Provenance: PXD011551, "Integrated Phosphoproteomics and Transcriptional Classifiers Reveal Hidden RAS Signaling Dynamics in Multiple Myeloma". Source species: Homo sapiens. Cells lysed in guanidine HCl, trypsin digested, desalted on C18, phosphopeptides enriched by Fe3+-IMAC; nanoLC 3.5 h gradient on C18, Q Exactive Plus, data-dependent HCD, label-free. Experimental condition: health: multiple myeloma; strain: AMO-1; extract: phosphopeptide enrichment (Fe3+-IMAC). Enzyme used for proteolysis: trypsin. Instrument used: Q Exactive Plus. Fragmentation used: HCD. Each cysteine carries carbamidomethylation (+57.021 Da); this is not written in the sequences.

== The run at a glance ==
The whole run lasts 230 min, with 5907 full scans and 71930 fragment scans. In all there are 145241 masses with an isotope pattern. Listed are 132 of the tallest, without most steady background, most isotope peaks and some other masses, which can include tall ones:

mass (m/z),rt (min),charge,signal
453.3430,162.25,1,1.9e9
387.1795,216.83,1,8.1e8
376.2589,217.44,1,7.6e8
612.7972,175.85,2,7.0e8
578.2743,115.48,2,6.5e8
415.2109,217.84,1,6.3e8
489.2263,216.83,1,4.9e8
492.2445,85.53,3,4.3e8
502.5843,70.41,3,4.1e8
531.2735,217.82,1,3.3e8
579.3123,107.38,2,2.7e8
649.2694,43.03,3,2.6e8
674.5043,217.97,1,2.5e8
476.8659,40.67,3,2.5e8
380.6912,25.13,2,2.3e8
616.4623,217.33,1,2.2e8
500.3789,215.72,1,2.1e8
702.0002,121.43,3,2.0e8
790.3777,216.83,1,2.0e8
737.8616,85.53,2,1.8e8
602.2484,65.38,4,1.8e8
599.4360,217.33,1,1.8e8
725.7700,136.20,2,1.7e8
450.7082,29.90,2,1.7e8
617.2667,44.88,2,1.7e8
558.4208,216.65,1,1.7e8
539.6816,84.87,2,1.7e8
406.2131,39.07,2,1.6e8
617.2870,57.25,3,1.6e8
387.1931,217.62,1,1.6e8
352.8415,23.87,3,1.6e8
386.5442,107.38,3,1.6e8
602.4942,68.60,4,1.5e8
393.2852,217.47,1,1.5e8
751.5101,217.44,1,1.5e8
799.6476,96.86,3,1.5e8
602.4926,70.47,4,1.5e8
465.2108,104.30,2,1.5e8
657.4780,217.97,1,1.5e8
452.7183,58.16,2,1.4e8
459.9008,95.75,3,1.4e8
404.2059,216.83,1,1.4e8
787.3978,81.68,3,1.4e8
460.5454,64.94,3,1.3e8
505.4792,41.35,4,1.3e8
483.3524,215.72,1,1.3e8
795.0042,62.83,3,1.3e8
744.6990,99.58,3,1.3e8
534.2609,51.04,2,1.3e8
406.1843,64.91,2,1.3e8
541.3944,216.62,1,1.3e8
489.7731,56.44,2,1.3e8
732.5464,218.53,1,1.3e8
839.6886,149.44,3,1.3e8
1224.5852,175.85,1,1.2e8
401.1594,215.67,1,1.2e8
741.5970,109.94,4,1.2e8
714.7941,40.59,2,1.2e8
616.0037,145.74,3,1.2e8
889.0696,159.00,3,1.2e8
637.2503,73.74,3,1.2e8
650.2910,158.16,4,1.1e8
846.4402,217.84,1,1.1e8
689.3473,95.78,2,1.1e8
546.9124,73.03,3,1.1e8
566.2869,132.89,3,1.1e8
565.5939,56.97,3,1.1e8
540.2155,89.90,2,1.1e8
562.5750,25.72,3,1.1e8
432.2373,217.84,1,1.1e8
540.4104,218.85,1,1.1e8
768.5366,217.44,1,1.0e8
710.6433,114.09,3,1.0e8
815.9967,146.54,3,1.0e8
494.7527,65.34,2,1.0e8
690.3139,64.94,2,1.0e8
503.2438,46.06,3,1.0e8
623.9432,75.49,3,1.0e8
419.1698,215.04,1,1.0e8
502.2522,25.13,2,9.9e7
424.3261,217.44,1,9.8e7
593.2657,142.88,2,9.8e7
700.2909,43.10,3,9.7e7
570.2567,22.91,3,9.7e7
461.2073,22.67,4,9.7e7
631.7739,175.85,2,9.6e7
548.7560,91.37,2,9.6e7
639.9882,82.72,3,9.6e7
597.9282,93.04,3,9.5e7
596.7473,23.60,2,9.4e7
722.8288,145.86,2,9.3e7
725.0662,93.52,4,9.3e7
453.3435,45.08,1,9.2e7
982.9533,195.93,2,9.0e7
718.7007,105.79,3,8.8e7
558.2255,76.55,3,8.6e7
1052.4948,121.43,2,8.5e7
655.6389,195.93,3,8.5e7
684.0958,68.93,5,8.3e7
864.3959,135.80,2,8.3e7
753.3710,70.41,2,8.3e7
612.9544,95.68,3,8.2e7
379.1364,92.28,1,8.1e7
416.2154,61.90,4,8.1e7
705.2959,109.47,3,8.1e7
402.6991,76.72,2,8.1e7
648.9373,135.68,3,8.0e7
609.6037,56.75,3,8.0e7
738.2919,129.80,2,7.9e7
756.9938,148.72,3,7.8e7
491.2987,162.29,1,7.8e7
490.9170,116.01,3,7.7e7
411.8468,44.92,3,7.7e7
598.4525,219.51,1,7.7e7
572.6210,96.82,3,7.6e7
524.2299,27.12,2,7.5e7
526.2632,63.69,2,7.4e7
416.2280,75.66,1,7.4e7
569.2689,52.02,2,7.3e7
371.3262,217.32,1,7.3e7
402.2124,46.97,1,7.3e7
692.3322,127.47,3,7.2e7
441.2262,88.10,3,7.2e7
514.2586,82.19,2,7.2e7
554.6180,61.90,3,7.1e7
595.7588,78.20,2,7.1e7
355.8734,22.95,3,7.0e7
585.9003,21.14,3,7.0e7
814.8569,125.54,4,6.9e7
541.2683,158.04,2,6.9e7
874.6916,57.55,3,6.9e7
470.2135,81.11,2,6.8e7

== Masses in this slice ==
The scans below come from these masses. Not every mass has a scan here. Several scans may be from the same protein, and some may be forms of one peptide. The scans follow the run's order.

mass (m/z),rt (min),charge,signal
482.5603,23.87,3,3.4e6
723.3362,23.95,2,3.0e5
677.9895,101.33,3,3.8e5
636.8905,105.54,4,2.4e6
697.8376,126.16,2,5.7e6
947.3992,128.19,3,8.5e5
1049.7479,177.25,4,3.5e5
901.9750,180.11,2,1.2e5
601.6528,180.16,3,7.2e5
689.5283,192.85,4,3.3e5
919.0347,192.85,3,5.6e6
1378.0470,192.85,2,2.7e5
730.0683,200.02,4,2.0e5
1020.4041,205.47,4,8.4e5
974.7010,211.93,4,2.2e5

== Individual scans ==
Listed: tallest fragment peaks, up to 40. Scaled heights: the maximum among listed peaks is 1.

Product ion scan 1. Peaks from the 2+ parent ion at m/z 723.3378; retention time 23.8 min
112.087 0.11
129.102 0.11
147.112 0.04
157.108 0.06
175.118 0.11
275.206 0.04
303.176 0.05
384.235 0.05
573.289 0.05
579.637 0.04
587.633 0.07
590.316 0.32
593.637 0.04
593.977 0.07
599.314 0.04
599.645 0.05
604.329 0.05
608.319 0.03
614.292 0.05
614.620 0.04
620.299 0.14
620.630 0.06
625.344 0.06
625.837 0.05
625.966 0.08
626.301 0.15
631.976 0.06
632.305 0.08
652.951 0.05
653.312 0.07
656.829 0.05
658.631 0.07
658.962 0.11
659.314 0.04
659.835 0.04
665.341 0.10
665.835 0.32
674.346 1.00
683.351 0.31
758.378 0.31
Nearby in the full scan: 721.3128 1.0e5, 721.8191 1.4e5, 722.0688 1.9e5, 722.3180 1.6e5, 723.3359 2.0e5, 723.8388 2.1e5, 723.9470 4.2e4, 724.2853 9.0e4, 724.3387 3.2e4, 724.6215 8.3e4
Match: RLNHS[Phospho]PPQSSSR
Posterior probability: 90%
Source protein: RNA-binding protein 26 (RBM26, Q5T8P6)
Assignments: 112.087 [imm(R-17)] | 157.108 [y1-18] | 175.118 [y1] | 384.235 [b3] | 590.316 [b5-98] | 674.346 [parent-98^2+] | 758.378 [y7]

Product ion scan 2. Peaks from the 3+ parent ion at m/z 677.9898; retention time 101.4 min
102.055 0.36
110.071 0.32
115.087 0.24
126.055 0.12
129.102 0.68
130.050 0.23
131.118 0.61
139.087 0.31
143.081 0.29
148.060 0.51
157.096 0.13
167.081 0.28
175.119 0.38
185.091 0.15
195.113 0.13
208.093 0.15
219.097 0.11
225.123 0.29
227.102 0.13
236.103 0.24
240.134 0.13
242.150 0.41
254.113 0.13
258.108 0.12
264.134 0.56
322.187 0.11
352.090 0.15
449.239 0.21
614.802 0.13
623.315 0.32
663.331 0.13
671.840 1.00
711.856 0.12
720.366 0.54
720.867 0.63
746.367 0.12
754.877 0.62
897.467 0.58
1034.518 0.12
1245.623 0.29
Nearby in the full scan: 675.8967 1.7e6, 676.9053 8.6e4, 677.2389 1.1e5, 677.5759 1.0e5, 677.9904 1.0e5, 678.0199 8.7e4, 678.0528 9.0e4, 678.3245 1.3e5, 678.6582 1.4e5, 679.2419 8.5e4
Match: IQPSS[Phospho]PPPNHPNNHLFR
Posterior probability: 98%
Source protein: Serine/threonine-protein kinase SIK3 (SIK3, Q9Y2K2)
Assignments: 110.071 [imm(H)] | 157.096 [internal PS-28] | 167.081 [internal PS-18] | 175.119 [y1] | 185.091 [internal PS] | 195.113 [internal PP] | 225.123 [b2-17] | 242.150 [b2] | 322.187 [y2] | 352.090 [internal PSS[Phospho]] | 449.239 [y7^2+] | 614.802 [y10-17^2+] | 623.315 [y10^2+] | 663.331 [y11-17^2+] | 671.840 [y11^2+] | 711.856 [y12-17^2+] | 720.366 [y12^2+] | 720.867 [y12^2+ isotope] | 754.877 [y13-98^2+] | 897.467 [y7] | 1034.518 [y8] | 1245.623 [y10]

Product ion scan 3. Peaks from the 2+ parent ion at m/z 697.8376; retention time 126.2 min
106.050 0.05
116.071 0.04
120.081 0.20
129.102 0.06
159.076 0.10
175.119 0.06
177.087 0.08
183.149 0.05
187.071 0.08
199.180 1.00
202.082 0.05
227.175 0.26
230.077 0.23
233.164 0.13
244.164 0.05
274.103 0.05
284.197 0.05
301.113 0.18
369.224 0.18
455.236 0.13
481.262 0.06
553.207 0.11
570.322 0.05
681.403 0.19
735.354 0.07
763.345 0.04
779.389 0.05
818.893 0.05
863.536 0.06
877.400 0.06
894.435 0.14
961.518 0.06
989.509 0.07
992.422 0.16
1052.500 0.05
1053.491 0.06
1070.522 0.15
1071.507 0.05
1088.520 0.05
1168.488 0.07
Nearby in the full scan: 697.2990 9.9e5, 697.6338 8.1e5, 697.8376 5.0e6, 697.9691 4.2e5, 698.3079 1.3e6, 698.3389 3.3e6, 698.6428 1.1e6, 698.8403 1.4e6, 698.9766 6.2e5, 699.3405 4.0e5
Match: LLGGTRT[Phospho]PINDAS
Posterior probability: 80%
Close rivals: LLGGT[Phospho]RTPINDAS, probability 20%
The fragments leave the site open.
Source protein: Solute carrier family 35 member F6 (SLC35F6, Q8N357)
Assignments (top candidate): 106.050 [y1] | 159.076 [y2-18] | 177.087 [y2] | 187.071 [internal DA] | 199.180 [a2] | 202.082 [internal ND-28] | 227.175 [b2] | 230.077 [internal ND] | 274.103 [y3-18] | 284.197 [b3] | 301.113 [internal NDA] | 681.403 [b7-98] | 779.389 [b7] | 961.518 [a9] | 989.509 [b9] | 1070.522 [y11-98] | 1168.488 [y11]

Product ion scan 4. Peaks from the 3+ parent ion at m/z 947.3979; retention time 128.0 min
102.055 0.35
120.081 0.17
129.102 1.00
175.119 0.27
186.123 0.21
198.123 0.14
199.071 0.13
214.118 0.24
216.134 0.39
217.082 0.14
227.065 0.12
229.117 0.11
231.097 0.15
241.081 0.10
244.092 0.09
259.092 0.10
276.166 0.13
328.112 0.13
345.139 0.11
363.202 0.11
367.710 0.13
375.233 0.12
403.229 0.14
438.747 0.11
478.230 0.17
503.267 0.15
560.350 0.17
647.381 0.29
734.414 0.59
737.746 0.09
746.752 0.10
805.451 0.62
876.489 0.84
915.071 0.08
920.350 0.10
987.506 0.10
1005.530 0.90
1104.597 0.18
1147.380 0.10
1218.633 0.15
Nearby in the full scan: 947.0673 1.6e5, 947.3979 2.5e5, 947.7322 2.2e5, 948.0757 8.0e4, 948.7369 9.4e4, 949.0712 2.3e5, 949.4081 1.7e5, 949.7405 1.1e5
Match: SKFDS[Phospho]DEEEEDTENVEAASSGKVTR with an M+1 precursor
Posterior probability: 95%
Source protein: Arginine/serine-rich protein PNISR (PNISR, Q8TF01)
Assignments: 102.055 [imm(E)] | 120.081 [imm(F)] | 175.119 [y1] | 186.123 [internal GK] | 198.123 [b2-18] | 199.071 [internal DT-18] | 214.118 [internal NV] | 216.134 [b2] | 217.082 [internal DT] | 229.117 [internal VE] | 231.097 [internal TE] | 241.081 [internal EE-18] | 244.092 [internal EN] | 259.092 [internal EE] | 276.166 [y2] | 345.139 [internal TEN] | 363.202 [b3] | 367.710 [y7^2+] | 375.233 [y3] | 403.229 [y8^2+] | 438.747 [y9^2+] | 478.230 [b4] | 503.267 [y10^2+] | 560.350 [y5] | 647.381 [y6] | 734.414 [y7] | 737.746 [b12-18^2+] | 746.752 [b12^2+] | 805.451 [y8] | 876.489 [y9] | 1005.530 [y10] | 1104.597 [y11] | 1147.380 [b9] | 1218.633 [y12]

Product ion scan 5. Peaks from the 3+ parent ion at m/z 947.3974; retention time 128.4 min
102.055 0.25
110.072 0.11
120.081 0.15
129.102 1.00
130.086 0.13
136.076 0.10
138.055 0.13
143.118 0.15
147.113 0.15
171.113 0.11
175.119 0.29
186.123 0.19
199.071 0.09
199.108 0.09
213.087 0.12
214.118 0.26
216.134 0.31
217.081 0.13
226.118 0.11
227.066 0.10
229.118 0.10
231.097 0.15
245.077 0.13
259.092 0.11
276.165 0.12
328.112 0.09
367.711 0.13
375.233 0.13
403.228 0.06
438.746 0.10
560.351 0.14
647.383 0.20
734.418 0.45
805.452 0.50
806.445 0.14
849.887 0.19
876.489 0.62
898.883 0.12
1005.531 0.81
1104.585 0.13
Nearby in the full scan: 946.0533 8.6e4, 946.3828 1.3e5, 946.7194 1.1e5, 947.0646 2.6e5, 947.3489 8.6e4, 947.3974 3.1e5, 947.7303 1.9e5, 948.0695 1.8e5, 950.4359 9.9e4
Match: SKFDS[Phospho]DEEEEDTENVEAASSGKVTR with an M+1 precursor
Posterior probability: 60%
Close rivals: SKFDSDEEEEDT[Phospho]ENVEAASSGKVTR with an M+1 precursor, probability 20%; SKFDS[Phospho]DEEEEDTEN[Deamidated]VEAASSGKVTR, probability 5%
Source protein: Arginine/serine-rich protein PNISR (PNISR, Q8TF01)
Assignments (top candidate): 102.055 [imm(E)] | 120.081 [imm(F)] | 175.119 [y1] | 186.123 [internal GK] | 199.071 [internal DT-18] | 199.108 [b2-17] | 213.087 [internal TE-18] | 214.118 [internal NV] | 216.134 [b2] | 217.081 [internal DT] | 227.066 [internal DE-18] | 229.118 [internal VE] | 231.097 [internal TE] | 245.077 [internal DE] | 259.092 [internal EE] | 276.165 [y2] | 367.711 [y7^2+] | 375.233 [y3] | 403.228 [y8^2+] | 438.746 [y9^2+] | 560.351 [y5] | 647.383 [y6] | 734.418 [y7] | 805.452 [y8] | 876.489 [y9] | 1005.531 [y10]

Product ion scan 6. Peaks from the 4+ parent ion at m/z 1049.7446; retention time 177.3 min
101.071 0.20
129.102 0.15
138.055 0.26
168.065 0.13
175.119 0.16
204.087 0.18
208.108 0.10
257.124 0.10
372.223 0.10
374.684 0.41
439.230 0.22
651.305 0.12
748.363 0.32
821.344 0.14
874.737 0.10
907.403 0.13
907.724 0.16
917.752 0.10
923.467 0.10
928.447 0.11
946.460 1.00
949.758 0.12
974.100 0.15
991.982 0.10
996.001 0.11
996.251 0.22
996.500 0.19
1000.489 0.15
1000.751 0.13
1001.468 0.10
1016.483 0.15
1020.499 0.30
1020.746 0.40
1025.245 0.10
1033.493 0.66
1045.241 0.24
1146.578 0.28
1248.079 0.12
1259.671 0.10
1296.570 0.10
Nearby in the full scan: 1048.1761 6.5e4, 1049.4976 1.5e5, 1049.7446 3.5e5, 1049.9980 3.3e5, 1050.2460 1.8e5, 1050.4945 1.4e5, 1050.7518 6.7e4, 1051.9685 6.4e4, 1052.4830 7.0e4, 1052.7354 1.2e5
Match: QLSADS[Phospho]AEAHSAHQQPPHYTTSALQQALLSPTPPDYTR with an M+1 precursor
Posterior probability: 15%
Close rivals: QLS[Phospho]ADSAEAHSAHQQPPHYTTSALQQALLSPTPPDYTR with an M+1 precursor, probability 15%; QLSADSAEAHS[Phospho]AHQQPPHYTTSALQQALLSPTPPDYTR with an M+1 precursor, probability 15%
The fragments leave the site open.
Source protein: a variant or close relative of Serine/threonine-protein kinase SIK3 (SIK3, Q9Y2K2), if the peptide is right
Assignments (top candidate): 101.071 [a1] | 175.119 [y1] | 257.124 [internal QQ] | 374.684 [y6^2+] | 439.230 [y3] | 651.305 [y5] | 748.363 [y6] | 821.344 [b15^2+] | 928.447 [y8-18] | 946.460 [y8] | 1033.493 [y9] | 1045.241 [parent-17^4+] | 1146.578 [y10] | 1259.671 [y11] | 1296.570 [b24-17^2+]

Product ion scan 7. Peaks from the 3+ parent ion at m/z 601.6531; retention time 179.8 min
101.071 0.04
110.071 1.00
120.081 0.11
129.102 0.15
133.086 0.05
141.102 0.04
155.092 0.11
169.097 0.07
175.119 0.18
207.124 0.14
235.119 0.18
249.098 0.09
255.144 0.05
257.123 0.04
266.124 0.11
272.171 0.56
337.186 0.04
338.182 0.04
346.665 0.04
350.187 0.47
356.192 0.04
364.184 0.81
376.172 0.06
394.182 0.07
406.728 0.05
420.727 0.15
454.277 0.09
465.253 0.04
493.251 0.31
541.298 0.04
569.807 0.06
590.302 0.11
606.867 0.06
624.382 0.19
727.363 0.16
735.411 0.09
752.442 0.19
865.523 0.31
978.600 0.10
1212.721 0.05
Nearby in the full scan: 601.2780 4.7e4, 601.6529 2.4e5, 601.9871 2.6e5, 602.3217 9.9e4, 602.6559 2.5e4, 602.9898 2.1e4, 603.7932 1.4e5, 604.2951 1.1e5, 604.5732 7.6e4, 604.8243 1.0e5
Match: HQQVPHILQGLLS[Phospho]PR
Posterior probability: 99%
Source protein: Serine/threonine-protein kinase SIK3 (SIK3, Q9Y2K2)
Assignments: 101.071 [imm(Q)] | 110.071 [imm(H)] | 175.119 [y1] | 207.124 [internal PH-28] | 235.119 [internal PH] | 249.098 [b2-17] | 255.144 [y2-17] | 257.123 [internal QQ] | 266.124 [b2] | 272.171 [y2] | 356.192 [internal QQV] | 364.184 [b6^2+] | 376.172 [b3-18] | 394.182 [b3] | 420.727 [b7^2+] | 454.277 [y4-98] | 465.253 [a4] | 493.251 [b4] | 541.298 [b9^2+] | 569.807 [b10^2+] | 590.302 [b5] | 606.867 [y11-98^2+] | 624.382 [y6-98] | 727.363 [b6] | 752.442 [y7-98] | 865.523 [y8-98] | 978.600 [y9-98] | 1212.721 [y11-98]

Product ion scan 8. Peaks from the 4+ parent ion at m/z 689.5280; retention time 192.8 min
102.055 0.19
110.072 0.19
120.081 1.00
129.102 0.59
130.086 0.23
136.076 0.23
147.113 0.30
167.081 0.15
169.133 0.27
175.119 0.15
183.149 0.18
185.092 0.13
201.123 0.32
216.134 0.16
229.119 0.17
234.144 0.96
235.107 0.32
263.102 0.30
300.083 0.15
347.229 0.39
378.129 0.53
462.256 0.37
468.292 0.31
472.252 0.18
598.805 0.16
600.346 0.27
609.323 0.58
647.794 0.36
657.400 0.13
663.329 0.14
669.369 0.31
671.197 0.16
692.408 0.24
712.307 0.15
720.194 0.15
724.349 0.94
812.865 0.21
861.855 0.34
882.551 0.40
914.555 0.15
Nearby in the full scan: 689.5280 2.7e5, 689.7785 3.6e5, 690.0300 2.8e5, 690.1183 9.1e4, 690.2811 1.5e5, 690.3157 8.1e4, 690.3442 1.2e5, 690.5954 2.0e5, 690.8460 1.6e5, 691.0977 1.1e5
Match: SDLRKS[Phospho]PVFS[Phospho]DEDS[Phospho]DLDFDISK
Posterior probability: 90%
Source protein: U3 small nucleolar ribonucleoprotein protein MPP10 (MPHOSPH10, O00566)
Assignments: 102.055 [imm(E)] | 120.081 [imm(F)] | 129.102 [y1-18] | 130.086 [y1-17] | 147.113 [y1] | 201.123 [internal IS] | 216.134 [y2-18] | 229.119 [internal DL] | 234.144 [y2] | 235.107 [internal DF-28] | 263.102 [internal DF] | 347.229 [y3] | 378.129 [internal DFD] | 462.256 [y4] | 472.252 [b4] | 600.346 [b5] | 609.323 [y5] | 647.794 [b11-98^2+] | 669.369 [b6-98] | 724.349 [y6]

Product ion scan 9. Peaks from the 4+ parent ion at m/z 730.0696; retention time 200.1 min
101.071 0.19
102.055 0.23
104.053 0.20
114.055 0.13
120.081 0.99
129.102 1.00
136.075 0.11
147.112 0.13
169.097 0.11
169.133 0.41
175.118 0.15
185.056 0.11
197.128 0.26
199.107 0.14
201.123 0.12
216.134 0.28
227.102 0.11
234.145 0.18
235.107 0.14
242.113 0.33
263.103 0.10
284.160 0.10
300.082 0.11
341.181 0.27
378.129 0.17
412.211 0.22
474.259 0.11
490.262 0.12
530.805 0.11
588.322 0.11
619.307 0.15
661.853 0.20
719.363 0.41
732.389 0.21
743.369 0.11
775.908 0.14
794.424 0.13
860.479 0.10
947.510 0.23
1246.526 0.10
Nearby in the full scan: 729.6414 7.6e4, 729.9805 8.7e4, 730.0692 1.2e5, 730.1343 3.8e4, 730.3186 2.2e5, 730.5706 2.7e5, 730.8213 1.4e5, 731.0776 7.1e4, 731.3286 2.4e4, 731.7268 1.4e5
Match: KSPVFS[Phospho]DEDS[Phospho]DLDFDISKLEQQSK
Posterior probability: 80%
Close rivals: KS[Phospho]PVFSDEDS[Phospho]DLDFDISKLEQQSK, probability 15%
The fragments leave the site open.
Source protein: U3 small nucleolar ribonucleoprotein protein MPP10 (MPHOSPH10, O00566)
Assignments (top candidate): 101.071 [imm(Q)] | 102.055 [imm(E)] | 120.081 [imm(F)] | 129.102 [y1-18] | 147.112 [y1] | 169.133 [internal PV-28] | 197.128 [internal PV] | 199.107 [b2-17] | 201.123 [internal IS] | 216.134 [b2] | 234.145 [y2] | 235.107 [internal DF-28] | 263.103 [internal DF] | 284.160 [internal SPV] | 378.129 [internal DFD] | 474.259 [y8^2+] | 490.262 [y4] | 530.805 [y9^2+] | 588.322 [y10^2+] | 619.307 [y5] | 661.853 [y11^2+] | 719.363 [y12^2+] | 732.389 [y6] | 743.369 [b7-98] | 775.908 [y13^2+] | 860.479 [y7] | 947.510 [y8]

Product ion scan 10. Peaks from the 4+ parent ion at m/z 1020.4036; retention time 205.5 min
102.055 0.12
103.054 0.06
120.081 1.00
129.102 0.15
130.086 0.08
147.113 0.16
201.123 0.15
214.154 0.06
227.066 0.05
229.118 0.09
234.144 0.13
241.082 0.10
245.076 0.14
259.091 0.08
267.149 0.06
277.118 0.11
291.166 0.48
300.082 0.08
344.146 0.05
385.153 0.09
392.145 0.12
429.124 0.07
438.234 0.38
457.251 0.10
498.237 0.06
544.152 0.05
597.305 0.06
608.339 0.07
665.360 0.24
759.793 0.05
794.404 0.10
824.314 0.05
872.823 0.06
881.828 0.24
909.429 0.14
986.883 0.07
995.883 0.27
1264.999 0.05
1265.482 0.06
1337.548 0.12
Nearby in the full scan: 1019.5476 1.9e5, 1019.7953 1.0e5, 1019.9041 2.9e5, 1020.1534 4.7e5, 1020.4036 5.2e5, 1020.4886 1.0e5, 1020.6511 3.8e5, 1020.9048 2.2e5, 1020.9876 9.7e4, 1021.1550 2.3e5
Match: EEERKDDNDEEEEDIDFFEDIDS[Phospho]DEDEGGLFGSK with an M+2 precursor
Posterior probability: 90%
Source protein: U3 small nucleolar ribonucleoprotein protein MPP10 (MPHOSPH10, O00566)
Assignments: 102.055 [a1] | 120.081 [imm(F)] | 129.102 [y1-18] | 130.086 [y1-17] | 147.113 [y1] | 201.123 [internal DI-28] | 227.066 [internal DE-18] | 229.118 [internal DI] | 234.144 [y2] | 241.082 [b2-18] | 245.076 [internal DE] | 259.091 [b2] | 277.118 [internal FE] | 291.166 [y3] | 344.146 [internal DID] | 392.145 [internal FED] | 438.234 [y4] | 608.339 [y6] | 665.360 [y7] | 759.793 [b12^2+] | 794.404 [y8] | 824.314 [b13^2+] | 872.823 [b14-18^2+] | 881.828 [b14^2+] | 909.429 [y9] | 986.883 [b16-18^2+] | 995.883 [b16^2+] | 1337.548 [y13-98]

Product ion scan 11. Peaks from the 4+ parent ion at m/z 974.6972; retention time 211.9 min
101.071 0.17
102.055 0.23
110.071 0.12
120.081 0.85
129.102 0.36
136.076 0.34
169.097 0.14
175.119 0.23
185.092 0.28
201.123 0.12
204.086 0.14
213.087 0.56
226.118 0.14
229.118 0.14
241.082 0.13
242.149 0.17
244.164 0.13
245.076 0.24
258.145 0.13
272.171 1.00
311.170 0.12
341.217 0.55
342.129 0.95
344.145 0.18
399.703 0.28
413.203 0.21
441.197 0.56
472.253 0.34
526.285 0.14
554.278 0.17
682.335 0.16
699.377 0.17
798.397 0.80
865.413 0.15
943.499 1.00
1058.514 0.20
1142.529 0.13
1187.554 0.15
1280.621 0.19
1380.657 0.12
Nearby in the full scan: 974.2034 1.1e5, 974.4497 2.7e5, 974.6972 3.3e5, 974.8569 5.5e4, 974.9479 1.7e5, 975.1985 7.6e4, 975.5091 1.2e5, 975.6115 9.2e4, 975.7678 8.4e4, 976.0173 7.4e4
Match: SGIPDEVLQS[Phospho]ILDQYSNKSES[Phospho]QKEDPFNIAEPR with an M+2 precursor
Posterior probability: 15%
Close rivals: SGIPDEVLQS[Phospho]ILDQYSNKS[Phospho]ESQKEDPFNIAEPR with an M+2 precursor, probability 15%; SGIPDEVLQS[Phospho]ILDQYS[Phospho]NKSESQKEDPFNIAEPR with an M+2 precursor, probability 15%; SGIPDEVLQSILDQYS[Phospho]NKSES[Phospho]QKEDPFNIAEPR with an M+2 precursor, probability 10%
The fragments leave the site open.
Source protein: Zinc finger protein 281 (ZNF281, Q9Y2X9), if the peptide is right
Assignments (top candidate): 101.071 [imm(Q)] | 102.055 [imm(E)] | 120.081 [imm(F)] | 136.076 [imm(Y)] | 175.119 [y1] | 258.145 [b3] | 272.171 [y2] | 341.217 [internal VLQ] | 342.129 [internal PDE] | 344.145 [internal DEV] | 441.197 [internal PDEV] | 472.253 [y4] | 554.278 [internal PDEVL] | 699.377 [y6] | 943.499 [y8] | 1142.529 [b20^2+]

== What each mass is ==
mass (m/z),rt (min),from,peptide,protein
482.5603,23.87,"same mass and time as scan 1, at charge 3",RLNHS[Phospho]PPQSSSR,RBM26
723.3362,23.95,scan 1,RLNHS[Phospho]PPQSSSR,RBM26
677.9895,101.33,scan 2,IQPSS[Phospho]PPPNHPNNHLFR,SIK3
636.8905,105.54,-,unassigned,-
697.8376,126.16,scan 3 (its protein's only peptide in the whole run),LLGGTRT[Phospho]PINDAS (site uncertain),SLC35F6 (rests on one peptide)
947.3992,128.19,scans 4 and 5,SKFDS[Phospho]DEEEEDTENVEAASSGKVTR with an M+1 precursor,PNISR
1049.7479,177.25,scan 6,QLSADS[Phospho]AEAHSAHQQPPHYTTSALQQALLSPTPPDYTR with an M+1 precursor (only a guess),"a variant or close relative of SIK3, if the peptide is right"
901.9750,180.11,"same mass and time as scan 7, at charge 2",HQQVPHILQGLLS[Phospho]PR,SIK3
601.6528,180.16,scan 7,HQQVPHILQGLLS[Phospho]PR,SIK3
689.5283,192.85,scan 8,SDLRKS[Phospho]PVFS[Phospho]DEDS[Phospho]DLDFDISK,MPHOSPH10
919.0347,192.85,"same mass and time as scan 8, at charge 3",SDLRKS[Phospho]PVFS[Phospho]DEDS[Phospho]DLDFDISK,MPHOSPH10
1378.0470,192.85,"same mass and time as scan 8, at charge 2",SDLRKS[Phospho]PVFS[Phospho]DEDS[Phospho]DLDFDISK,MPHOSPH10
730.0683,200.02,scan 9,KSPVFS[Phospho]DEDS[Phospho]DLDFDISKLEQQSK (site uncertain),MPHOSPH10
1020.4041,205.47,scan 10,EEERKDDNDEEEEDIDFFEDIDS[Phospho]DEDEGGLFGSK with an M+2 precursor,MPHOSPH10
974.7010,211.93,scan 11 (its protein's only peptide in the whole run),SGIPDEVLQS[Phospho]ILDQYSNKSES[Phospho]QKEDPFNIAEPR with an M+2 precursor (only a guess),"ZNF281, if the peptide is right (rests on one peptide)"

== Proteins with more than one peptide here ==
- Scans 2 and 7: 2 peptides of Serine/threonine-protein kinase SIK3 (SIK3, Q9Y2K2). These scans cover residues 727-743 and 962-976 of its 1321 residues. Scan 6 may belong here too.
- Scans 8, 9 and 10: 3 peptides of U3 small nucleolar ribonucleoprotein protein MPP10 (MPHOSPH10, O00566). These scans cover residues 158-185 and 220-253 of its 681 residues.